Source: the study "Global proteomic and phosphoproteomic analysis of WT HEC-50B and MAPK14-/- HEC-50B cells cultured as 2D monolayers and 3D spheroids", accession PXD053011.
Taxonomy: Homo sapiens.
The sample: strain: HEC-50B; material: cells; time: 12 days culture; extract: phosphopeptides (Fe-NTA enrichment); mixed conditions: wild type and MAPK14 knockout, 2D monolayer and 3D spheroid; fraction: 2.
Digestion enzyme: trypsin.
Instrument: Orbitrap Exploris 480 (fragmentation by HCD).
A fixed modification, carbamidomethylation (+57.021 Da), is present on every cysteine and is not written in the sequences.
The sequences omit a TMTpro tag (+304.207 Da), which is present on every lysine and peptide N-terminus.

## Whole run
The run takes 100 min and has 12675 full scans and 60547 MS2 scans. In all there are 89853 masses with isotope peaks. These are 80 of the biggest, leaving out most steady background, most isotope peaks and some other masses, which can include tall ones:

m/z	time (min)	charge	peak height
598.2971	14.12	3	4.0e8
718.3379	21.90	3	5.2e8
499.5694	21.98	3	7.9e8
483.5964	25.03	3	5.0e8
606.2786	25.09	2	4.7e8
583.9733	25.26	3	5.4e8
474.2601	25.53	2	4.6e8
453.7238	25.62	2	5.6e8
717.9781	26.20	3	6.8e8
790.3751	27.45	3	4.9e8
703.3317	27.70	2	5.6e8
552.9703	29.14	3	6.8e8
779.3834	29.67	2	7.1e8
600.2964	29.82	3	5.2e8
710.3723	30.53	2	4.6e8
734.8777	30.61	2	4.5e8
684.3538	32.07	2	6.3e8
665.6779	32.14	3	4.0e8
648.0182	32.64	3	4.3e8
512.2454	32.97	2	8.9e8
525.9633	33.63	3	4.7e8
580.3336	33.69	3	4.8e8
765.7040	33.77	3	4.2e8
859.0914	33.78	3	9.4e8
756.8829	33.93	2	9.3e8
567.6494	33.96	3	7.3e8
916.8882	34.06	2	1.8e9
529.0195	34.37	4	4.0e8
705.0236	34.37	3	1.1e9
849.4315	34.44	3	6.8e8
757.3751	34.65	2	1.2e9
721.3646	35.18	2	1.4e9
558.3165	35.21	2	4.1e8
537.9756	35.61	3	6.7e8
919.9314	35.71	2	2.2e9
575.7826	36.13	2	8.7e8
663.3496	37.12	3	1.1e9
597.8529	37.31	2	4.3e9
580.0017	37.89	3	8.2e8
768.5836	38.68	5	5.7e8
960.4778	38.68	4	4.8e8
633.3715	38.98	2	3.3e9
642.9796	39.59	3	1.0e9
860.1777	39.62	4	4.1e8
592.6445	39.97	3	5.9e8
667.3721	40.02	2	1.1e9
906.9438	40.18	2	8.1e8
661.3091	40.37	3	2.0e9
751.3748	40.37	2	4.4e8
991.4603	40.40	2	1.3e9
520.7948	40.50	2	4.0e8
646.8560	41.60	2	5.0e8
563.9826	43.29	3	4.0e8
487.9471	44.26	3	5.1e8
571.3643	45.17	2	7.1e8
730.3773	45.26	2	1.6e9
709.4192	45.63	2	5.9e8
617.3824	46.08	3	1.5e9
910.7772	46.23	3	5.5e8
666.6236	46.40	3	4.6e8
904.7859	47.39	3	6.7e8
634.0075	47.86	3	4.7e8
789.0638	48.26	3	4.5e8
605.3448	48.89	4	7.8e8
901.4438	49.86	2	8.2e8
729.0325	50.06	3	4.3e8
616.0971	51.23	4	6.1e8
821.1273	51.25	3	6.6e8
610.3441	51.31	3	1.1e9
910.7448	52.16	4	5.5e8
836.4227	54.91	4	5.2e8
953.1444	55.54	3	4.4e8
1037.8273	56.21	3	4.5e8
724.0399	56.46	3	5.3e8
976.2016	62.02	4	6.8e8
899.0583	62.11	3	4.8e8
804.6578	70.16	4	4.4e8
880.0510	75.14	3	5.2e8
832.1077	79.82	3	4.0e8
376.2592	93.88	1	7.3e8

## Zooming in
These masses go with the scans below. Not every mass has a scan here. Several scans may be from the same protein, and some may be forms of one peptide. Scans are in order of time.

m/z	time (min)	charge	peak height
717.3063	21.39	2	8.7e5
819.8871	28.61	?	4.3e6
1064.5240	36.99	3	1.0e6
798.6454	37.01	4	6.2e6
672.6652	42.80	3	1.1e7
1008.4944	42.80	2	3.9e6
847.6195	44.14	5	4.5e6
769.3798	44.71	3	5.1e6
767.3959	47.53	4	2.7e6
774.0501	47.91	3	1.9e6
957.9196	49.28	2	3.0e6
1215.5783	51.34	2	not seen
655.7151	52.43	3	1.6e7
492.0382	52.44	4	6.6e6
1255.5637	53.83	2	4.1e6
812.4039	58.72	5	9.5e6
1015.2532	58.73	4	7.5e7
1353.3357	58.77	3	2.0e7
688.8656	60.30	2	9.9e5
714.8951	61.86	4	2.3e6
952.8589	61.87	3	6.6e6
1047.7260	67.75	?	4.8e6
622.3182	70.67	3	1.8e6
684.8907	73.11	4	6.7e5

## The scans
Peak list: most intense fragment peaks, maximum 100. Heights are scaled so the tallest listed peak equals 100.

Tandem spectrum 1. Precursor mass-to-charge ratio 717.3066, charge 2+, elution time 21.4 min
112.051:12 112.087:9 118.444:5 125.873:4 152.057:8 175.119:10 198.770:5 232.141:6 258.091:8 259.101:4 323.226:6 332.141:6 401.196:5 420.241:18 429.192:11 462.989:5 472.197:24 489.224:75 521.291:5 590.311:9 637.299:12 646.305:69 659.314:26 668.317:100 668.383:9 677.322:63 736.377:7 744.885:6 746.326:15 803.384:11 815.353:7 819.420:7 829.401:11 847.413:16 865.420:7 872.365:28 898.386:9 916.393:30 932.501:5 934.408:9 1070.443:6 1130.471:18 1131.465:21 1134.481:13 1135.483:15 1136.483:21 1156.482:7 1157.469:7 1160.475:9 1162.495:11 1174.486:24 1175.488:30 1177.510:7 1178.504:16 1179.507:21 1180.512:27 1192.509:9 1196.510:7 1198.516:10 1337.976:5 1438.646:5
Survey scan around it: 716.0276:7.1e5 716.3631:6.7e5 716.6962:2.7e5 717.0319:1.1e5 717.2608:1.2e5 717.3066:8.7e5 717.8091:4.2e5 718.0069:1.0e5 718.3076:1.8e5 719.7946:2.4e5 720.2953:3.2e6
Peak assignments: [(175.119, "y(1)"), (232.141, "y(2)"), (489.224, "y(4)"), (746.326, "y(6)"), (420.241, "b(1)"), (521.291, "b(2)"), (472.197, "y(4)-NH3"), (815.353, "y(7)-H3PO4"), (916.393, "y(8)-H3PO4"), (590.311, "b(3)-H3PO4"), (847.413, "b(5)-H3PO4"), (668.317, "prec-H3PO4^2"), (112.087, "R-NH3 immonium")]
Top hit: DTS[Phospho]QEPCGR
How sure: near certain, 99%
Protein: Ankyrin-3 (ANK3, Q12955)

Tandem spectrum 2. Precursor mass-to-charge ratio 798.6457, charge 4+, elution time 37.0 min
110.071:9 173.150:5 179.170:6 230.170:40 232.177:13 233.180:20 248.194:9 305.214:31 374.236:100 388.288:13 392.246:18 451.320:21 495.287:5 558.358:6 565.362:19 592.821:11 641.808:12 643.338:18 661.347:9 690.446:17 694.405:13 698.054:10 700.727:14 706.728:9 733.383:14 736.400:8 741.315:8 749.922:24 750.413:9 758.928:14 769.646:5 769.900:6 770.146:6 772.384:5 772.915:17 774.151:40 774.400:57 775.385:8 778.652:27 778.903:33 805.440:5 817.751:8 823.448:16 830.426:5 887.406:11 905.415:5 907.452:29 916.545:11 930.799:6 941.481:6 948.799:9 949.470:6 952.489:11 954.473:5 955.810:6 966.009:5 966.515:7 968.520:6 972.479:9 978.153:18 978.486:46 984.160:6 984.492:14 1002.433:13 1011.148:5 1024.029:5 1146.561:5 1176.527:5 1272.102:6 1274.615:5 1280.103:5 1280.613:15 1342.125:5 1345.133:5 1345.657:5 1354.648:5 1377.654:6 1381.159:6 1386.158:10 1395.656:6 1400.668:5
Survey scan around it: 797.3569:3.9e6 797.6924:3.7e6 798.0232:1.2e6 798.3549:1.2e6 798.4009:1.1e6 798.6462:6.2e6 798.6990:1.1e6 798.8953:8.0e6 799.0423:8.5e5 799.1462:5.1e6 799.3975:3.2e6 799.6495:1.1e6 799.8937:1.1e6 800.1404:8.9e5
Peak assignments: [(451.320, "y(1)"), (565.362, "y(2)"), (694.405, "y(3)"), (823.448, "y(4)"), (952.489, "y(5)"), (772.915, "y(7)^2"), (830.426, "y(8)^2"), (698.054, "y(9)^3"), (736.400, "y(10)^3"), (817.751, "y(12)^3"), (907.452, "y(15)^3"), (741.315, "b(4)"), (805.440, "y(4)-H2O"), (643.338, "b(4)-H3PO4"), (772.384, "b(5)-H3PO4"), (887.406, "b(6)-H3PO4"), (1002.433, "b(7)-H3PO4"), (775.385, "b(9)-H3PO4^2"), (774.151, "prec-H3PO4^4"), (305.214, "cleaved tag"), (774.400, "prec-H3PO4^4 iso1")]
Top hit: S[Phospho]PGDEDDKDCKEEENK
How sure: near certain, 99%
Protein: Hepatoma-derived growth factor-related protein 3 (HDGFL3, Q9Y3E1)

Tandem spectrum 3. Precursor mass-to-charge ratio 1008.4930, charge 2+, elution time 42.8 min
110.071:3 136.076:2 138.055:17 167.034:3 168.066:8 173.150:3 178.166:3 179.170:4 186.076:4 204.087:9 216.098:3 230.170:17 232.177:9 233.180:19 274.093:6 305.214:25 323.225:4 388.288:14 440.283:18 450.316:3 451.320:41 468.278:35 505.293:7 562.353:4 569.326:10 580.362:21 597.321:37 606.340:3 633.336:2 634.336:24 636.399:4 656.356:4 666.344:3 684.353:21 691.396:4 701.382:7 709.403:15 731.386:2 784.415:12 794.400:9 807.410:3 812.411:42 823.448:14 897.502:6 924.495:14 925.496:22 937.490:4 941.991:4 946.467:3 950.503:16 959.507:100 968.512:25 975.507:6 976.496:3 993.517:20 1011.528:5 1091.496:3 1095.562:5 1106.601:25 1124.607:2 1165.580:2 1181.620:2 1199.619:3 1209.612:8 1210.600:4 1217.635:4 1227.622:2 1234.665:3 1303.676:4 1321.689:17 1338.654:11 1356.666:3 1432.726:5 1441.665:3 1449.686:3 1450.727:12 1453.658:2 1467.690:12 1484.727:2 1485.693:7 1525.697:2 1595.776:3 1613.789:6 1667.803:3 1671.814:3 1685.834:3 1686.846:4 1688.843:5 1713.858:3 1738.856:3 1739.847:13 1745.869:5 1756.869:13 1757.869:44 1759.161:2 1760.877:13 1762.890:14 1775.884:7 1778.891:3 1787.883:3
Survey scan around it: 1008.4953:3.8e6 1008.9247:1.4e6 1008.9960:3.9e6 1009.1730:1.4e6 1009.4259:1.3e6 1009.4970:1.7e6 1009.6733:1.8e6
Peak assignments: [(451.320, "y(1)"), (580.362, "y(2)"), (709.403, "y(3)"), (823.448, "y(4)"), (924.495, "y(5)"), (1091.496, "y(6)"), (468.278, "b(1)"), (597.321, "b(2)"), (684.353, "b(3)"), (812.411, "b(4)"), (925.496, "b(5)"), (562.353, "y(2)-H2O"), (691.396, "y(3)-H2O"), (993.517, "y(6)-H3PO4"), (1106.601, "y(7)-H3PO4"), (1234.665, "y(8)-H3PO4"), (1321.689, "y(9)-H3PO4"), (1450.727, "y(10)-H3PO4"), (666.344, "b(3)-H2O"), (794.400, "b(4)-H2O"), (1095.562, "b(7)-H3PO4"), (1209.612, "b(8)-H3PO4"), (1338.654, "b(9)-H3PO4"), (1467.690, "b(10)-H3PO4"), (440.283, "a(1)"), (569.326, "a(2)"), (656.356, "a(3)"), (784.415, "a(4)"), (897.502, "a(5)"), (959.507, "prec-H3PO4^2"), (216.098, "SQ internal"), (136.076, "Y immonium"), (305.214, "cleaved tag")]
Top hit: YESQLS[Phospho]TNEEK
How sure: near certain, 98%
Protein: Zinc transporter ZIP6 (SLC39A6, Q13433)

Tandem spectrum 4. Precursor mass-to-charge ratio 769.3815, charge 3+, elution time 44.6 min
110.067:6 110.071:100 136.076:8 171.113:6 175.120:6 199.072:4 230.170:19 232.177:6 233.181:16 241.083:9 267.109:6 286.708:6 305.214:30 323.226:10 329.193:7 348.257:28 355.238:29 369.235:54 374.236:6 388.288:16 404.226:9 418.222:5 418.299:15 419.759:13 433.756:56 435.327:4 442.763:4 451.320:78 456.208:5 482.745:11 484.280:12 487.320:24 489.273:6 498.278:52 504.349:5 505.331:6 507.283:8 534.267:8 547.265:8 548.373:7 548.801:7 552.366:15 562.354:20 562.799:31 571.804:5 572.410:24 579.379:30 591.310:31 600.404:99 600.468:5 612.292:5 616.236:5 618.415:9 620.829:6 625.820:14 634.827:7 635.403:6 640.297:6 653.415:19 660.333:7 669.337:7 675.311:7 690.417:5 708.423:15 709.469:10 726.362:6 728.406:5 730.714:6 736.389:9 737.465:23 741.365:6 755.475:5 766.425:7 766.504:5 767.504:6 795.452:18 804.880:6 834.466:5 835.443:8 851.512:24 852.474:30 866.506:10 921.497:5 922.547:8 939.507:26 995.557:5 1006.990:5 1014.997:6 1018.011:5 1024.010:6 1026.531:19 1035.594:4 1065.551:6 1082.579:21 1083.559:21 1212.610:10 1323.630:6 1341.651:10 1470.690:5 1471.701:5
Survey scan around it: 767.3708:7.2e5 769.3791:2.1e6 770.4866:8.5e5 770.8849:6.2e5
Peak assignments: [(451.320, "y(1)"), (579.379, "y(2)"), (708.423, "y(3)"), (795.452, "y(4)"), (852.474, "y(5)"), (939.507, "y(6)"), (1026.531, "y(7)"), (1083.559, "y(8)"), (1212.610, "y(9)"), (1341.651, "y(10)"), (1470.690, "y(11)"), (418.299, "b(1)"), (835.443, "b(4)"), (418.222, "b(4)^2"), (482.745, "b(5)^2"), (547.265, "b(6)^2"), (640.297, "b(8)^2"), (562.354, "y(2)-NH3"), (690.417, "y(3)-H2O"), (834.466, "y(5)-H2O"), (921.497, "y(6)-H2O"), (1065.551, "y(8)-H2O"), (1323.630, "y(10)-H2O"), (487.320, "b(2)-H3PO4"), (600.404, "b(3)-H3PO4"), (737.465, "b(4)-H3PO4"), (369.235, "b(4)-H3PO4^2"), (866.506, "b(5)-H3PO4"), (433.756, "b(5)-H3PO4^2"), (995.557, "b(6)-H3PO4"), (498.278, "b(6)-H3PO4^2"), (562.799, "b(7)-H3PO4^2"), (591.310, "b(8)-H3PO4^2"), (634.827, "b(9)-H3PO4^2"), (736.389, "prec-H3PO4^3"), (267.109, "HE internal"), (110.071, "H immonium"), (305.214, "cleaved tag"), (1471.701, "y(11) iso1")]
Top hit: LS[Phospho]LHEEEGSSGSEQK picked at isotope +1
How sure: near certain, 99%
Protein: Ankyrin-3 (ANK3, Q12955)

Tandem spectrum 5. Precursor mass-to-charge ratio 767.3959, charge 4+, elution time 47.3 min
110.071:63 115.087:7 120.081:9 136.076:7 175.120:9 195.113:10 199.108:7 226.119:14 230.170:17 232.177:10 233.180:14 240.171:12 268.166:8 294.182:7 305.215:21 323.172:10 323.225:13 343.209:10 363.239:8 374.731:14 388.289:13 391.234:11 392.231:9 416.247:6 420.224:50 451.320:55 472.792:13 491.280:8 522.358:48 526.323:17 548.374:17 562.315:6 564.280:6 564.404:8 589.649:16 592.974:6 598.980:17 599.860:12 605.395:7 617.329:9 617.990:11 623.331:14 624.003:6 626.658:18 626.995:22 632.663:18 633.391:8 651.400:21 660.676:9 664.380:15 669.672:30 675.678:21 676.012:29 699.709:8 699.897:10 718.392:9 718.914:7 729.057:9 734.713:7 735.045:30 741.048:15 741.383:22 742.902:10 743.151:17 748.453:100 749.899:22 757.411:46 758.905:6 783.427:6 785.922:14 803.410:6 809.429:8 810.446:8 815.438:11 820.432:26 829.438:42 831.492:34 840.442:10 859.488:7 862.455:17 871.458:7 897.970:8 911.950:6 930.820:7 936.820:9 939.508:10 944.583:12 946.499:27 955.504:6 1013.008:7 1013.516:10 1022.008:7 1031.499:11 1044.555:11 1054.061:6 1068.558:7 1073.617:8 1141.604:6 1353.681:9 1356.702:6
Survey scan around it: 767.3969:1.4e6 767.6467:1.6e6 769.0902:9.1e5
Peak assignments: [(451.320, "y(1)"), (522.358, "y(2)"), (651.400, "y(3)"), (748.453, "y(4)"), (374.731, "y(4)^2"), (491.280, "b(2)"), (562.315, "b(3)"), (526.323, "b(5)^2"), (599.860, "b(6)^2"), (664.380, "b(7)^2"), (699.897, "b(8)^2"), (757.411, "b(9)^2"), (785.922, "b(10)^2"), (633.391, "y(3)-H2O"), (831.492, "y(5)-H2O"), (416.247, "y(5)-H2O^2"), (944.583, "y(6)-H2O"), (472.792, "y(6)-H2O^2"), (1073.617, "y(7)-H2O"), (820.432, "b(11)-H3PO4^2"), (742.902, "prec-H3PO4^4"), (110.071, "H immonium"), (120.081, "F immonium"), (305.215, "cleaved tag"), (743.151, "prec-H3PO4^4 iso1")]
Top hit: GEAGKFEAN[Deamidated]GS[Phospho]HTEITPEAK
How sure: very likely, 85%
Not ruled out: something unlisted, long shot, 15%
Protein: Ankyrin-3 (ANK3, Q12955)

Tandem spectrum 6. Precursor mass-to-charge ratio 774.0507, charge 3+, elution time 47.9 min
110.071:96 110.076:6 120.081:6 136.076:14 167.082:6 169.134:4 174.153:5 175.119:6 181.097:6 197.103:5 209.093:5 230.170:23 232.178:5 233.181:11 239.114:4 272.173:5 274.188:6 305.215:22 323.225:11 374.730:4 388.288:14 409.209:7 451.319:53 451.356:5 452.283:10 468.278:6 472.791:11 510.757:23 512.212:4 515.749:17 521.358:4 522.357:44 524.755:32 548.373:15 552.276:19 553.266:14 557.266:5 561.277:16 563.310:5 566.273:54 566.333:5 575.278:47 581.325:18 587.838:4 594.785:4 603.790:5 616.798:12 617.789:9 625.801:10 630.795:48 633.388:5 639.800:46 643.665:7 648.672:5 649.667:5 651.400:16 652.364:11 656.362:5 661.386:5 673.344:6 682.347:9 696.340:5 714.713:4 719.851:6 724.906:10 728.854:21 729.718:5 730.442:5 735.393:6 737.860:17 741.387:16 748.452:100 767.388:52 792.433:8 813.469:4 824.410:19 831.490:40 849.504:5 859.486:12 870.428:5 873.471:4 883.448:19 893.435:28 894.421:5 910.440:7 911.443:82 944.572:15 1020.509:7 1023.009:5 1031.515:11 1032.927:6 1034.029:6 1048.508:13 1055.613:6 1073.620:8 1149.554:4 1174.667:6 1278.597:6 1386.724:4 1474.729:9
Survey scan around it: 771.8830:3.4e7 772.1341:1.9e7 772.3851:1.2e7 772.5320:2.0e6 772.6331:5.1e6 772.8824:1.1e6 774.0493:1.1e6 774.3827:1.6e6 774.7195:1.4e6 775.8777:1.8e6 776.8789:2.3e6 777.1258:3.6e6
Relative to scan 5, this peptide measures about 746.42 Da lighter. Recurring here: that scan's y(1), y(2), y(3), y(4) and y(4)^2.
Peak assignments: [(451.319, "y(1)"), (522.357, "y(2)"), (651.400, "y(3)"), (748.452, "y(4)"), (374.730, "y(4)^2"), (849.504, "y(5)"), (452.283, "b(1)"), (581.325, "b(2)"), (652.364, "b(3)"), (767.388, "b(4)"), (824.410, "b(5)"), (633.388, "y(3)-H2O"), (730.442, "y(4)-H2O"), (831.490, "y(5)-H2O"), (944.572, "y(6)-H2O"), (472.791, "y(6)-H2O^2"), (1073.620, "y(7)-H2O"), (1174.667, "y(8)-H2O"), (587.838, "y(8)-H2O^2"), (656.362, "y(9)-H2O^2"), (563.310, "b(2)-H2O"), (893.435, "b(6)-H3PO4"), (515.749, "b(7)-H3PO4^2"), (566.273, "b(8)-H3PO4^2"), (630.795, "b(9)-H3PO4^2"), (737.860, "b(11)-H3PO4^2"), (741.387, "prec-H3PO4^3"), (239.114, "HT internal"), (110.071, "H immonium"), (120.081, "F immonium"), (305.215, "cleaved tag")]
Top hit: FEAN[Deamidated]GS[Phospho]HTEITPEAK
How sure: very likely, 85%
Not ruled out: something unlisted, long shot, 15%
Protein: Ankyrin-3 (ANK3, Q12955)

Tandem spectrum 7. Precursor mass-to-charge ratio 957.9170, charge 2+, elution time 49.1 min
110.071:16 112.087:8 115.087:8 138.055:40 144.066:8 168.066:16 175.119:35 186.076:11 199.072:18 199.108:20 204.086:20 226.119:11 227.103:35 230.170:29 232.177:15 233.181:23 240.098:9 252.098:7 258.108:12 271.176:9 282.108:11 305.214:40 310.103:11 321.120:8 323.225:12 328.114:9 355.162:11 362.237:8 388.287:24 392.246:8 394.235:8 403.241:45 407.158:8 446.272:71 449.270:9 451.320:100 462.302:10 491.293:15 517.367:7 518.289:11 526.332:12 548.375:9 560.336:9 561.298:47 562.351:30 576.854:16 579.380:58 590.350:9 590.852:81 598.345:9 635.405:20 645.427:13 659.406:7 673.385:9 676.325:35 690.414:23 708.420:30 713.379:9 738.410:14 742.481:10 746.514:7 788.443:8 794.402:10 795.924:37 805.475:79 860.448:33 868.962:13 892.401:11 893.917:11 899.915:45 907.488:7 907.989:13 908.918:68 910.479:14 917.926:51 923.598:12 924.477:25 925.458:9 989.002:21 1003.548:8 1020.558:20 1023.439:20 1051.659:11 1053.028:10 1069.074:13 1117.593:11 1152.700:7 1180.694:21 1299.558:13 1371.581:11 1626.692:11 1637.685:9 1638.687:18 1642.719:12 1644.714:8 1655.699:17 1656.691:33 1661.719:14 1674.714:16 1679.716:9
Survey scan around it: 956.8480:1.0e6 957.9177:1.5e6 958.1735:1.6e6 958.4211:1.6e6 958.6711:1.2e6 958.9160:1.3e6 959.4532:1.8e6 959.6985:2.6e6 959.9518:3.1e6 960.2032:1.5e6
Peak assignments: [(175.119, "y(1)"), (446.272, "y(4)"), (561.298, "y(5)"), (676.325, "y(6)"), (892.401, "y(8)"), (1023.439, "y(9)"), (1299.558, "y(11)"), (362.237, "b(1)"), (449.270, "b(2)"), (271.176, "y(2)-NH3"), (518.289, "b(3)-H3PO4"), (794.402, "b(5)-H3PO4"), (1371.581, "b(10)-H3PO4"), (1642.719, "b(13)-H3PO4"), (908.918, "prec-H3PO4^2"), (112.087, "R-NH3 immonium"), (305.214, "cleaved tag")]
Top hit: GSS[Phospho]FEMTDDDSAIR
How sure: very likely, 90%
Protein: ATP-dependent RNA helicase DHX30 (DHX30, Q7L2E3)

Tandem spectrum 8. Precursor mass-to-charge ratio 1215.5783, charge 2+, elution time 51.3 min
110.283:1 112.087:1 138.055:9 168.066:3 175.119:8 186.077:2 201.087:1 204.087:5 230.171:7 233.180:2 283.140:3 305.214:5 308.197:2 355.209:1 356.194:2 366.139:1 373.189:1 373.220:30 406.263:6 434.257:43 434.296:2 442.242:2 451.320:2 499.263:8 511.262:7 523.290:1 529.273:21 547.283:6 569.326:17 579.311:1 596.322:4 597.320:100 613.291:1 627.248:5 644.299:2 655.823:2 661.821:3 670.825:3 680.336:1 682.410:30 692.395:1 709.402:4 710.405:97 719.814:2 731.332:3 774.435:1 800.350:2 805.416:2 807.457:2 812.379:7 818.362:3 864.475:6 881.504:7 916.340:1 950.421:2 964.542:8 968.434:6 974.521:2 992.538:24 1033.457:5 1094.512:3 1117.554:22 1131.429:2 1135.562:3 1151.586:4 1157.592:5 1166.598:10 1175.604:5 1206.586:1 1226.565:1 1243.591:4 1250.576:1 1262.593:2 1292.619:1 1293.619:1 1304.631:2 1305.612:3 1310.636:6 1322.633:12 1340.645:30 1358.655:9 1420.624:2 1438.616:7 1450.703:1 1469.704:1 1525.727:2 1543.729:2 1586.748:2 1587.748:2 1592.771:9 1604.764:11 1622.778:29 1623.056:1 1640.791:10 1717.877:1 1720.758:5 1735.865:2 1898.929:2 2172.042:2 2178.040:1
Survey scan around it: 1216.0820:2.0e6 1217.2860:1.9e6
Peak assignments: [(175.119, "y(1)"), (373.220, "y(3)"), (627.248, "y(5)"), (916.340, "y(8)"), (1131.429, "y(10)"), (1438.616, "y(13)"), (719.814, "y(13)^2"), (1720.758, "y(16)"), (434.257, "b(1)"), (597.320, "b(2)"), (710.405, "b(3)"), (807.457, "b(4)"), (864.475, "b(5)"), (992.538, "b(6)"), (355.209, "y(3)-H2O"), (356.194, "y(3)-NH3"), (442.242, "y(4)-H3PO4"), (529.273, "y(5)-H3PO4"), (644.299, "y(6)-H3PO4"), (731.332, "y(7)-H3PO4"), (818.362, "y(8)-H3PO4"), (1033.457, "y(10)-H3PO4"), (1243.591, "y(12)-H3PO4"), (1340.645, "y(13)-H3PO4"), (670.825, "y(13)-H3PO4^2"), (1525.727, "y(15)-H3PO4"), (1622.778, "y(16)-H3PO4"), (1735.865, "y(17)-H3PO4"), (1898.929, "y(18)-H3PO4"), (579.311, "b(2)-H2O"), (692.395, "b(3)-H2O"), (974.521, "b(6)-H2O"), (406.263, "a(1)"), (569.326, "a(2)"), (682.410, "a(3)"), (964.542, "a(6)"), (1166.598, "prec-H3PO4^2"), (283.140, "PGQ internal"), (308.197, "PPL internal"), (523.290, "PPLSQ internal"), (112.087, "R-NH3 immonium"), (305.214, "cleaved tag")]
Top hit: EYIPGQPPLSQSSDSS[Phospho]PTR
How sure: very likely, 95%
Protein: Bifunctional glutamate/proline--tRNA ligase (EPRS1, P07814)

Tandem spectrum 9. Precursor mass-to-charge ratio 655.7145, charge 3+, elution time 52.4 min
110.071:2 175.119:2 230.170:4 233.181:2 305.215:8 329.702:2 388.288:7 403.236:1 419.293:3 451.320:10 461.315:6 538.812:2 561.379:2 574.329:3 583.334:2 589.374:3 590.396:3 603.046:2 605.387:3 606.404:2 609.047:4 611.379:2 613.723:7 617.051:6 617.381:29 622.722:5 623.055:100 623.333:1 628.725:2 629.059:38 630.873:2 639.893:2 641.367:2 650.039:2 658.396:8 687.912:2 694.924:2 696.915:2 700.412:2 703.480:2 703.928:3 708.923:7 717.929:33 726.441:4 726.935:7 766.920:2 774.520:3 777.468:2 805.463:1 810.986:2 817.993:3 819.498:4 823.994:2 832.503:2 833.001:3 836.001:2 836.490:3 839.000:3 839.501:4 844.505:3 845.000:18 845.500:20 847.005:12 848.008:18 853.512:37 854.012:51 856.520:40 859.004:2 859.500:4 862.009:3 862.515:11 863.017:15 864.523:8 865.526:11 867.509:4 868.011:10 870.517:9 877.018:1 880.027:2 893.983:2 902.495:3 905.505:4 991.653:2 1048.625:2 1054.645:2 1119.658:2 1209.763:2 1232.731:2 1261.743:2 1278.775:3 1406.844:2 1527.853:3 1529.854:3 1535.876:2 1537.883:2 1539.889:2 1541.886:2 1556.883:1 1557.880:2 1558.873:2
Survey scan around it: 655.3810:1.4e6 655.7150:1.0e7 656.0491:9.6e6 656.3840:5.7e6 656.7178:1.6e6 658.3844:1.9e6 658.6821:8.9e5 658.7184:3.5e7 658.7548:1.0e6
Peak assignments: [(451.320, "y(1)"), (991.653, "y(6)"), (1209.763, "y(8)"), (605.387, "y(8)^2"), (461.315, "b(1)"), (589.374, "b(2)"), (590.396, "y(2)-NH3"), (703.480, "y(3)-NH3"), (774.520, "y(4)-NH3"), (1278.775, "y(9)-H3PO4"), (639.893, "y(9)-H3PO4^2"), (1406.844, "y(10)-H3PO4"), (703.928, "y(10)-H3PO4^2"), (658.396, "b(3)-H3PO4"), (329.702, "b(3)-H3PO4^2"), (805.463, "b(4)-H3PO4"), (403.236, "b(4)-H3PO4^2"), (538.812, "b(7)-H3PO4^2"), (574.329, "b(8)-H3PO4^2"), (630.873, "b(9)-H3PO4^2"), (708.923, "b(10)-H3PO4^2"), (561.379, "a(2)"), (623.055, "prec-H3PO4^3"), (650.039, "prec-NH3^3"), (305.215, "cleaved tag")]
Top hit: RQS[Phospho]FASLALRK
How sure: near certain, 99%
Protein: Ankyrin-3 (ANK3, Q12955)

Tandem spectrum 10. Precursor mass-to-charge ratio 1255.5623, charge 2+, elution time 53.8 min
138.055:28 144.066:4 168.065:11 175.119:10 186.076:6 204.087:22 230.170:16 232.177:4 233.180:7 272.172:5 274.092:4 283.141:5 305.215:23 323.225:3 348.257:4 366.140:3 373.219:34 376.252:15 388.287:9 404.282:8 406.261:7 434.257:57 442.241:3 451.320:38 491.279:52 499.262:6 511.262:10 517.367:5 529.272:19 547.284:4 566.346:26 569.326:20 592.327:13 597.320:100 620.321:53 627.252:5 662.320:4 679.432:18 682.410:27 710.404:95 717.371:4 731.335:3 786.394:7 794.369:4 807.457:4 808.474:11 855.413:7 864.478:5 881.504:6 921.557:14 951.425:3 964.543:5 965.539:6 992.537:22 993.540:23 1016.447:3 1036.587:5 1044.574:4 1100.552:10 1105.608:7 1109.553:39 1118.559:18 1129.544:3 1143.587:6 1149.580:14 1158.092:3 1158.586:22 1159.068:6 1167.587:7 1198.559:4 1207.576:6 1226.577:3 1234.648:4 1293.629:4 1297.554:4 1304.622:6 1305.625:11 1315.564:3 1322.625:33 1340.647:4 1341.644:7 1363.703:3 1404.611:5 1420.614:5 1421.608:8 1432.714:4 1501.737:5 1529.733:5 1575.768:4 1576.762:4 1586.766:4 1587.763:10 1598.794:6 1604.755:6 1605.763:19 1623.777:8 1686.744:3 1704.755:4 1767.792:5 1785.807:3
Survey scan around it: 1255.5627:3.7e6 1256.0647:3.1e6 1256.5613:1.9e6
Relative to scan 8, this peptide measures about 79.97 Da heavier. Recurring here: that scan's b(2), b(3), b(4), b(5), b(6), y(1), y(3) and y(5).
Peak assignments: [(175.119, "y(1)"), (373.219, "y(3)"), (627.252, "y(5)"), (434.257, "b(1)"), (597.320, "b(2)"), (710.404, "b(3)"), (807.457, "b(4)"), (864.478, "b(5)"), (992.537, "b(6)"), (442.241, "y(4)-H3PO4"), (529.272, "y(5)-H3PO4"), (731.335, "y(7)-H3PO4"), (1420.614, "y(13)-H3PO4"), (1576.762, "b(11)-H2O"), (406.261, "a(1)"), (569.326, "a(2)"), (682.410, "a(3)"), (964.543, "a(6)"), (283.141, "PGQ internal"), (305.215, "cleaved tag"), (965.539, "a(6) iso1"), (993.540, "b(6) iso1"), (1421.608, "y(13)-H3PO4 iso1")]
Top hit: EYIPGQPPLS[Phospho]QSSDSS[Phospho]PTR
How sure: toss-up, 50%
Not ruled out: EYIPGQPPLSQS[Phospho]SDSS[Phospho]PTR, long shot, 35%; something unlisted, long shot, 15%
The site of the modification is ambiguous.
Protein: Bifunctional glutamate/proline--tRNA ligase (EPRS1, P07814)

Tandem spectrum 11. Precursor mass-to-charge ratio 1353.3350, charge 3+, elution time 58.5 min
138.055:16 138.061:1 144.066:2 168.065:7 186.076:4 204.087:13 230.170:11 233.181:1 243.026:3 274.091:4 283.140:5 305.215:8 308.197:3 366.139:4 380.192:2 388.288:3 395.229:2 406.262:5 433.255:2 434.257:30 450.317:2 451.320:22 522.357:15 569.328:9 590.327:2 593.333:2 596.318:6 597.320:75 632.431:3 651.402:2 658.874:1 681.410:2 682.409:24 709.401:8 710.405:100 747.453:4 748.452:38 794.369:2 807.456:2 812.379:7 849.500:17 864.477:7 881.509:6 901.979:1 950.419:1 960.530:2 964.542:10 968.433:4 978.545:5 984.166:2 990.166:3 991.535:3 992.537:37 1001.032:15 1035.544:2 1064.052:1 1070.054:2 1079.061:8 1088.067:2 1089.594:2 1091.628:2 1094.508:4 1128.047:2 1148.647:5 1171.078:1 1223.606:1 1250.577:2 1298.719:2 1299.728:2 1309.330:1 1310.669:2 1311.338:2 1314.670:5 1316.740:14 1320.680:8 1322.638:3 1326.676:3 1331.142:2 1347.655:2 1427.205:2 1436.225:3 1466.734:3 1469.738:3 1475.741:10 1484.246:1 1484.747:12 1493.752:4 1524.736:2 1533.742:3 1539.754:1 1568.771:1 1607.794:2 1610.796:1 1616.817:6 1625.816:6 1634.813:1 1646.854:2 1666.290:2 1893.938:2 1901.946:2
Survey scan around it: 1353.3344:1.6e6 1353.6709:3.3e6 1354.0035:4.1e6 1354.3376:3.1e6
Compared with scan 8, the neutral mass is about 1627.84 Da heavier. Recurring here: scan 8's b(1), b(2), b(3), b(4), b(5) and b(6). Moved by the same mass, divided by the ion's charge: scan 8's y(13)^2 to 1533.742 (y(26)^2 here).
Peak assignments: [(451.320, "y(1)"), (522.357, "y(2)"), (651.402, "y(3)"), (748.452, "y(4)"), (849.500, "y(5)"), (978.545, "y(6)"), (1091.628, "y(7)"), (1148.647, "y(8)"), (1316.740, "y(10)"), (658.874, "y(10)^2"), (1646.854, "y(13)"), (901.979, "y(14)^2"), (1001.032, "y(16)^2"), (1128.047, "y(18)^2"), (1533.742, "y(26)^2"), (434.257, "b(1)"), (597.320, "b(2)"), (710.405, "b(3)"), (807.456, "b(4)"), (864.477, "b(5)"), (992.537, "b(6)"), (1089.594, "b(7)"), (1299.728, "b(9)"), (960.530, "y(6)-H2O"), (1298.719, "y(10)-H2O"), (1035.544, "y(17)-H3PO4^2"), (1079.061, "y(18)-H3PO4^2"), (1223.606, "y(21)-H3PO4^2"), (1331.142, "y(23)-H3PO4^2"), (1436.225, "y(25)-H3PO4^2"), (1484.747, "y(26)-H3PO4^2"), (1524.736, "y(26)-H2O^2"), (1625.816, "y(29)-H3PO4^2"), (1666.290, "y(29)-NH3^2"), (1322.638, "b(22)-H3PO4^2"), (406.262, "a(1)"), (569.328, "a(2)"), (682.409, "a(3)"), (964.542, "a(6)"), (1320.680, "prec-H3PO4^3"), (1347.655, "prec-NH3^3"), (283.140, "PGQ internal"), (308.197, "PPL internal"), (380.192, "PGQP internal"), (395.229, "PPLS internal"), (590.327, "PGQPPL internal"), (305.215, "cleaved tag")]
Top hit: EYIPGQPPLSQSSDSS[Phospho]PTRNSEPAGLETPEAK
How sure: very likely, 95%
Protein: Bifunctional glutamate/proline--tRNA ligase (EPRS1, P07814)

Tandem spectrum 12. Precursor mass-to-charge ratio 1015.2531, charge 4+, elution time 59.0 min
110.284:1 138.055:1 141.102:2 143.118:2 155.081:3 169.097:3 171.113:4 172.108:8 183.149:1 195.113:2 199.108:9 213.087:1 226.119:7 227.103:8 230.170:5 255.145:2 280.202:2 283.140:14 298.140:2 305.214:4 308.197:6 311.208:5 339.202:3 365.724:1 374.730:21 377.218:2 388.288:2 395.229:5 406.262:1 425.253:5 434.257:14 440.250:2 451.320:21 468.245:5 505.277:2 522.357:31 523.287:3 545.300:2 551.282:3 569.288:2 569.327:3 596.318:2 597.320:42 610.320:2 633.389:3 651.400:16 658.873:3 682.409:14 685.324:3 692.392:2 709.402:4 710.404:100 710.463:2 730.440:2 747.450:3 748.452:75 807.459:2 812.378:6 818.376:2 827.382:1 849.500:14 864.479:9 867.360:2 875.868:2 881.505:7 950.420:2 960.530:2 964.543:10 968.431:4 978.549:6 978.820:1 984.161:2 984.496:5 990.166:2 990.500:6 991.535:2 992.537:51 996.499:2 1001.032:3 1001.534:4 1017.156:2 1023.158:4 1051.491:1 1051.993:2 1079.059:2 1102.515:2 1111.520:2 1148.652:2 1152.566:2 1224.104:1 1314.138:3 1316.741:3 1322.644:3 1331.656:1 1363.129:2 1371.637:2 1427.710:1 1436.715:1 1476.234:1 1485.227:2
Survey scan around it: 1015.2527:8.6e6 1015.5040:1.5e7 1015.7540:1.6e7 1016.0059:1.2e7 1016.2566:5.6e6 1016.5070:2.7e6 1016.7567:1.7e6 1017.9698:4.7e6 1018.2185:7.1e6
The same neutral mass as scan 11, in a different charge state and at about the same time. Recurring here: scan 11's y(3), y(4), y(5), y(6), y(8), y(10), y(10)^2 and y(16)^2.
Peak assignments: [(451.320, "y(1)"), (522.357, "y(2)"), (651.400, "y(3)"), (748.452, "y(4)"), (374.730, "y(4)^2"), (849.500, "y(5)"), (425.253, "y(5)^2"), (978.549, "y(6)"), (1148.652, "y(8)"), (1316.741, "y(10)"), (658.873, "y(10)^2"), (1001.032, "y(16)^2"), (434.257, "b(1)"), (597.320, "b(2)"), (710.404, "b(3)"), (807.459, "b(4)"), (864.479, "b(5)"), (992.537, "b(6)"), (1371.637, "b(22)^2"), (633.389, "y(3)-H2O"), (730.440, "y(4)-H2O"), (365.724, "y(4)-H2O^2"), (960.530, "y(6)-H2O"), (1079.059, "y(18)-H3PO4^2"), (692.392, "b(3)-H2O"), (1322.644, "b(22)-H3PO4^2"), (1363.129, "b(22)-NH3^2"), (406.262, "a(1)"), (569.327, "a(2)"), (682.409, "a(3)"), (964.543, "a(6)"), (141.102, "PA-CO internal"), (143.118, "GL-CO internal"), (155.081, "PG internal"), (169.097, "PA internal"), (171.113, "GL internal"), (195.113, "PP internal"), (199.108, "PT internal"), (226.119, "QP internal"), (227.103, "EP internal"), (283.140, "PGQ internal"), (298.140, "EPA internal"), (308.197, "PPL internal"), (339.202, "PAGL internal"), (395.229, "PPLS internal"), (468.245, "PAGLE internal"), (523.287, "PPLSQ internal"), (610.320, "PPLSQS internal"), (685.324, "PTRNSE internal"), (305.214, "cleaved tag"), (1001.534, "y(16)^2 iso1")]
Top hit: EYIPGQPPLSQSSDSS[Phospho]PTRNSEPAGLETPEAK
How sure: likely, 70%
Not ruled out: EYIPGQPPLSQSSDS[Phospho]SPTRNSEPAGLETPEAK, long shot, 15%
The site of the modification is ambiguous.
Protein: Bifunctional glutamate/proline--tRNA ligase (EPRS1, P07814)

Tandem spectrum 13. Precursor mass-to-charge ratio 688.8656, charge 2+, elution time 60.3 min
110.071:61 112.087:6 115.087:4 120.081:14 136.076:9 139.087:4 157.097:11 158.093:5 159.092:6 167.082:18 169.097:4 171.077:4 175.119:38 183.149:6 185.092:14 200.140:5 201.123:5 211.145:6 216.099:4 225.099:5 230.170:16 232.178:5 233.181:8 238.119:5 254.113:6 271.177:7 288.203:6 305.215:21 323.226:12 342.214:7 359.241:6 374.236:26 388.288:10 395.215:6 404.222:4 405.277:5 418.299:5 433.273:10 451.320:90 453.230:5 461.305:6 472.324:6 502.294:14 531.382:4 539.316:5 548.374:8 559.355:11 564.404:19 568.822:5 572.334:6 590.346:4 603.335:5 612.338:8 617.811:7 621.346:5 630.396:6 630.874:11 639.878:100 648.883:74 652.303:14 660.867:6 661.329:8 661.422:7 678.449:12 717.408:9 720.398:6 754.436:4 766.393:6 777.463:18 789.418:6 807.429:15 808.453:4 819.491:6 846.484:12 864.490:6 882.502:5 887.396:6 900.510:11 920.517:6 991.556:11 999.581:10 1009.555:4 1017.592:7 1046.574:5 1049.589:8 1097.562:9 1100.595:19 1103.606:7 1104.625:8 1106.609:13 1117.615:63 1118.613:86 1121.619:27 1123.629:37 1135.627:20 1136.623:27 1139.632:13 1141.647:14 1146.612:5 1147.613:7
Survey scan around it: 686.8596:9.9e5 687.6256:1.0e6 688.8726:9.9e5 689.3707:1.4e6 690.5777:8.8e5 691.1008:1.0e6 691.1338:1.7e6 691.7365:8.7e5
Peak assignments: [(175.119, "y(1)"), (288.203, "y(2)"), (359.241, "y(3)"), (472.324, "y(4)"), (559.355, "y(5)"), (630.396, "y(6)"), (777.463, "y(7)"), (433.273, "b(1)"), (158.093, "y(1)-NH3"), (271.177, "y(2)-NH3"), (342.214, "y(3)-NH3"), (846.484, "y(8)-H3PO4"), (502.294, "b(2)-H3PO4"), (720.398, "b(4)-H3PO4"), (807.429, "b(5)-H3PO4"), (887.396, "b(5)-H2O"), (920.517, "b(6)-H3PO4"), (991.556, "b(7)-H3PO4"), (405.277, "a(1)"), (639.878, "prec-H3PO4^2"), (112.087, "R-NH3 immonium"), (120.081, "F immonium"), (305.215, "cleaved tag")]
Top hit: QS[Phospho]FASLALR
How sure: near certain, 99%
Protein: Ankyrin-3 (ANK3, Q12955)

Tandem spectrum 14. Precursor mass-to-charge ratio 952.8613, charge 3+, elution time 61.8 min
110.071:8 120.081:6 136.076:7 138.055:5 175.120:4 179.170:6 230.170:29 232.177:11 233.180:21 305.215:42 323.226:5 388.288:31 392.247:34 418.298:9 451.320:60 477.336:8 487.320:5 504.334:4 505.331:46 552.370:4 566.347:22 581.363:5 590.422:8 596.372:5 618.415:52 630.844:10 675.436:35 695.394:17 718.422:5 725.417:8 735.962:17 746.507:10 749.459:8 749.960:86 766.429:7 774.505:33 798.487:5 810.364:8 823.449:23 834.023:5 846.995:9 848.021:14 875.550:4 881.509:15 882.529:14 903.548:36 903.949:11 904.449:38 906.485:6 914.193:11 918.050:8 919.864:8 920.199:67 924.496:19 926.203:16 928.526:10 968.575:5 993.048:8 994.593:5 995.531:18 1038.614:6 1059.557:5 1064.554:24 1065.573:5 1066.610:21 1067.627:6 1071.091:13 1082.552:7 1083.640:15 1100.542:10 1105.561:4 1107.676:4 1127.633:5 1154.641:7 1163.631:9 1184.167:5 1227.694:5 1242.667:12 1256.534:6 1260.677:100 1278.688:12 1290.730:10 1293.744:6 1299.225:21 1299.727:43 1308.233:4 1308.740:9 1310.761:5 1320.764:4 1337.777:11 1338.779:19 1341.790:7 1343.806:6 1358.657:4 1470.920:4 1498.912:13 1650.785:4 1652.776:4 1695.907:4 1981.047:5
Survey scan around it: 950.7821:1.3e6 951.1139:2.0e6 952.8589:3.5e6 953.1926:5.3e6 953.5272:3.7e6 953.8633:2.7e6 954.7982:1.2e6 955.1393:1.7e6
Peak assignments: [(451.320, "y(1)"), (566.347, "y(2)"), (695.394, "y(3)"), (766.429, "y(4)"), (823.449, "y(5)"), (924.496, "y(6)"), (995.531, "y(7)"), (1358.657, "y(10)"), (392.247, "b(1)"), (505.331, "b(2)"), (618.415, "b(3)"), (675.436, "b(4)"), (774.505, "b(5)"), (903.548, "b(6)"), (1066.610, "b(7)"), (1498.912, "b(8)"), (749.960, "b(8)^2"), (798.487, "b(9)^2"), (848.021, "b(10)^2"), (906.485, "y(6)-H2O"), (1064.554, "y(8)-H3PO4"), (1163.631, "y(9)-H3PO4"), (1260.677, "y(10)-H3PO4"), (630.844, "y(10)-H3PO4^2"), (846.995, "y(11)-H3PO4^2"), (928.526, "y(12)-H3PO4^2"), (993.048, "y(13)-H3PO4^2"), (1071.091, "y(15)-H3PO4^2"), (1127.633, "y(16)-H3PO4^2"), (1184.167, "y(17)-H3PO4^2"), (487.320, "b(2)-H2O"), (882.529, "b(11)-H3PO4^2"), (918.050, "b(12)-H3PO4^2"), (968.575, "b(13)-H3PO4^2"), (1154.641, "b(17)-H3PO4^2"), (477.336, "a(2)"), (590.422, "a(3)"), (746.507, "a(5)"), (875.550, "a(6)"), (1038.614, "a(7)"), (1470.920, "a(8)"), (920.199, "prec-H3PO4^3"), (596.372, "YK internal"), (725.417, "EYK internal"), (136.076, "Y immonium"), (305.215, "cleaved tag")]
Top hit: SLIGVEYKPVS[Phospho]ATGAEDK
How sure: near certain, 99%
Protein: Bifunctional glutamate/proline--tRNA ligase (EPRS1, P07814)

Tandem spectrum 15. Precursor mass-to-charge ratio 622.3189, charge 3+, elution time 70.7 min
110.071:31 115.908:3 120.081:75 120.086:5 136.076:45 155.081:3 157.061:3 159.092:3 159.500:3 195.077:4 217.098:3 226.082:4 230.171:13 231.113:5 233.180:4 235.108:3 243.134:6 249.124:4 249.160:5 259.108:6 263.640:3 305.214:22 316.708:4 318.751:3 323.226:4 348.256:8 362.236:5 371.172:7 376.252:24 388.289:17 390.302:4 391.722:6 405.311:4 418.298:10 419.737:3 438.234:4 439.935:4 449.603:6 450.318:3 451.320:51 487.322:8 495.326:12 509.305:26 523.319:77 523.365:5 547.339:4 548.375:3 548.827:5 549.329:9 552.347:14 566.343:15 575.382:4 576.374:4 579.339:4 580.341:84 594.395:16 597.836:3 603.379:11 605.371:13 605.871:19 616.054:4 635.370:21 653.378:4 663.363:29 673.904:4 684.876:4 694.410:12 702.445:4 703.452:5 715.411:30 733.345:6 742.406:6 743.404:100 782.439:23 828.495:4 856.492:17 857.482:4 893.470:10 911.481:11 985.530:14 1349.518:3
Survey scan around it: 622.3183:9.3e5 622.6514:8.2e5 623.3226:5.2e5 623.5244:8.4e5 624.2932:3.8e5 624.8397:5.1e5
Peak assignments: [(451.320, "y(1)"), (566.343, "y(2)"), (733.345, "y(3)"), (362.236, "b(1)"), (509.305, "b(2)"), (580.341, "b(3)"), (743.404, "b(4)"), (856.492, "b(5)"), (985.530, "b(6)"), (635.370, "y(3)-H3PO4"), (782.439, "y(4)-H3PO4"), (391.722, "y(4)-H3PO4^2"), (911.481, "y(5)-H3PO4"), (552.347, "a(3)"), (715.411, "a(4)"), (828.495, "a(5)"), (235.108, "AY internal"), (243.134, "IE internal"), (120.081, "F immonium"), (136.076, "Y immonium"), (305.214, "cleaved tag")]
Top hit: GFAYIEFS[Phospho]DK
How sure: near certain, 99%
Protein: Polyadenylate-binding protein 2 (PABPN1, Q86U42) (or a close relative)

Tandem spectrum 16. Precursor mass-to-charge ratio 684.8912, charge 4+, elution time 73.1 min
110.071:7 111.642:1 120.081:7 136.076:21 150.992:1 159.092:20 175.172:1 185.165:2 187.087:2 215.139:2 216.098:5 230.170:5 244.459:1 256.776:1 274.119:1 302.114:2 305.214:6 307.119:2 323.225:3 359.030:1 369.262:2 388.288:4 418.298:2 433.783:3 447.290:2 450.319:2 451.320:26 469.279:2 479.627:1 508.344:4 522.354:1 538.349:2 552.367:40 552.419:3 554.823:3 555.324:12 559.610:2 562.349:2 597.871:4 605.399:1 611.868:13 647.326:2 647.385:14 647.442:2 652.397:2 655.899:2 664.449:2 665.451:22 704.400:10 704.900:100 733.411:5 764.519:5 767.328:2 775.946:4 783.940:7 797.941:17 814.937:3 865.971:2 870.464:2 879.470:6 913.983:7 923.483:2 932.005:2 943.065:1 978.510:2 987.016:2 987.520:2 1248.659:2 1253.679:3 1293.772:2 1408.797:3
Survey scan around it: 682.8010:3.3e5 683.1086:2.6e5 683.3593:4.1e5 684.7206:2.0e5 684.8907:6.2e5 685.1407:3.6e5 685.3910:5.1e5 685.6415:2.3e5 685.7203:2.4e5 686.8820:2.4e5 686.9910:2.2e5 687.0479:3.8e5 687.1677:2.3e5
Peak assignments: [(451.320, "y(1)"), (552.367, "y(2)"), (665.451, "y(3)"), (764.519, "y(4)"), (369.262, "b(1)^2"), (433.783, "b(2)^2"), (555.324, "b(4)^2"), (611.868, "b(5)^2"), (1293.772, "b(6)"), (647.385, "b(6)^2"), (1408.797, "b(7)"), (704.900, "b(7)^2"), (797.941, "b(8)^2"), (879.470, "b(9)^2"), (987.016, "b(11)^2"), (647.442, "y(3)-H2O"), (870.464, "b(9)-H2O^2"), (913.983, "b(10)-H2O^2"), (978.510, "b(11)-NH3^2"), (215.139, "IT internal"), (216.098, "SQ internal"), (274.119, "DW-CO internal"), (302.114, "DW internal"), (136.076, "Y immonium"), (159.092, "W immonium"), (305.214, "cleaved tag"), (987.520, "b(11)^2 iso1")]
Top hit: KEENLADWYSQVITK
How sure: near certain, 99%
Protein: Bifunctional glutamate/proline--tRNA ligase (EPRS1, P07814)

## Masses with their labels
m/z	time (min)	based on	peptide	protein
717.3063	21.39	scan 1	DTS[Phospho]QEPCGR	ANK3
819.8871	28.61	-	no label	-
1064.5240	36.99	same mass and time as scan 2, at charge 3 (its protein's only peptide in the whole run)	S[Phospho]PGDEDDKDCKEEENK	HDGFL3 (rests on one peptide)
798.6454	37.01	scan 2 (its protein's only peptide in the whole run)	S[Phospho]PGDEDDKDCKEEENK	HDGFL3 (rests on one peptide)
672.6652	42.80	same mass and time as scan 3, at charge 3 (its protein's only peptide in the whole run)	YESQLS[Phospho]TNEEK	SLC39A6 (rests on one peptide)
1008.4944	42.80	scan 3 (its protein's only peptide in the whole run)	YESQLS[Phospho]TNEEK	SLC39A6 (rests on one peptide)
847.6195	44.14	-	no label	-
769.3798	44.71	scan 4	LS[Phospho]LHEEEGSSGSEQK picked at isotope +1	ANK3
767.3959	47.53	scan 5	GEAGKFEAN[Deamidated]GS[Phospho]HTEITPEAK	ANK3
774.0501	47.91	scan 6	FEAN[Deamidated]GS[Phospho]HTEITPEAK	ANK3
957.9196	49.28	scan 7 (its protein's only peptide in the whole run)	GSS[Phospho]FEMTDDDSAIR	DHX30 (rests on one peptide)
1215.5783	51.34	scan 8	EYIPGQPPLSQSSDSS[Phospho]PTR	EPRS1
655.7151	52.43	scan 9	RQS[Phospho]FASLALRK	ANK3
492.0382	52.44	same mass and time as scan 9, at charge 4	RQS[Phospho]FASLALRK	ANK3
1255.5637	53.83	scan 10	EYIPGQPPLS[Phospho]QSSDSS[Phospho]PTR (site uncertain)	EPRS1
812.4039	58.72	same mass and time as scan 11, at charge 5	EYIPGQPPLSQSSDSS[Phospho]PTRNSEPAGLETPEAK	EPRS1
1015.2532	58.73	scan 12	EYIPGQPPLSQSSDSS[Phospho]PTRNSEPAGLETPEAK (site uncertain)	EPRS1
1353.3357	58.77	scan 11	EYIPGQPPLSQSSDSS[Phospho]PTRNSEPAGLETPEAK	EPRS1
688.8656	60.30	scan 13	QS[Phospho]FASLALR	ANK3
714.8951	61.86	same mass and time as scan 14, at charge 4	SLIGVEYKPVS[Phospho]ATGAEDK	EPRS1
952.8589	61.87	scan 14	SLIGVEYKPVS[Phospho]ATGAEDK	EPRS1
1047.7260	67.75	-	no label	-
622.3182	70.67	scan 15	GFAYIEFS[Phospho]DK	PABPN1 (or a close relative)
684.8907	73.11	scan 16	KEENLADWYSQVITK	EPRS1

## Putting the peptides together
- Scans 1, 4, 5, 6, 9 and 13: 6 peptides of Ankyrin-3 (ANK3, Q12955). These scans cover residues 1403-1411, 1457-1467, 4243-4262 and 4341-4355 of its 4377 residues.
- Scans 8, 10, 11, 12, 14 and 16: 4 peptides of Bifunctional glutamate/proline--tRNA ligase (EPRS1, P07814). These scans cover residues 871-902, 944-961 and 1020-1034 of its 1512 residues.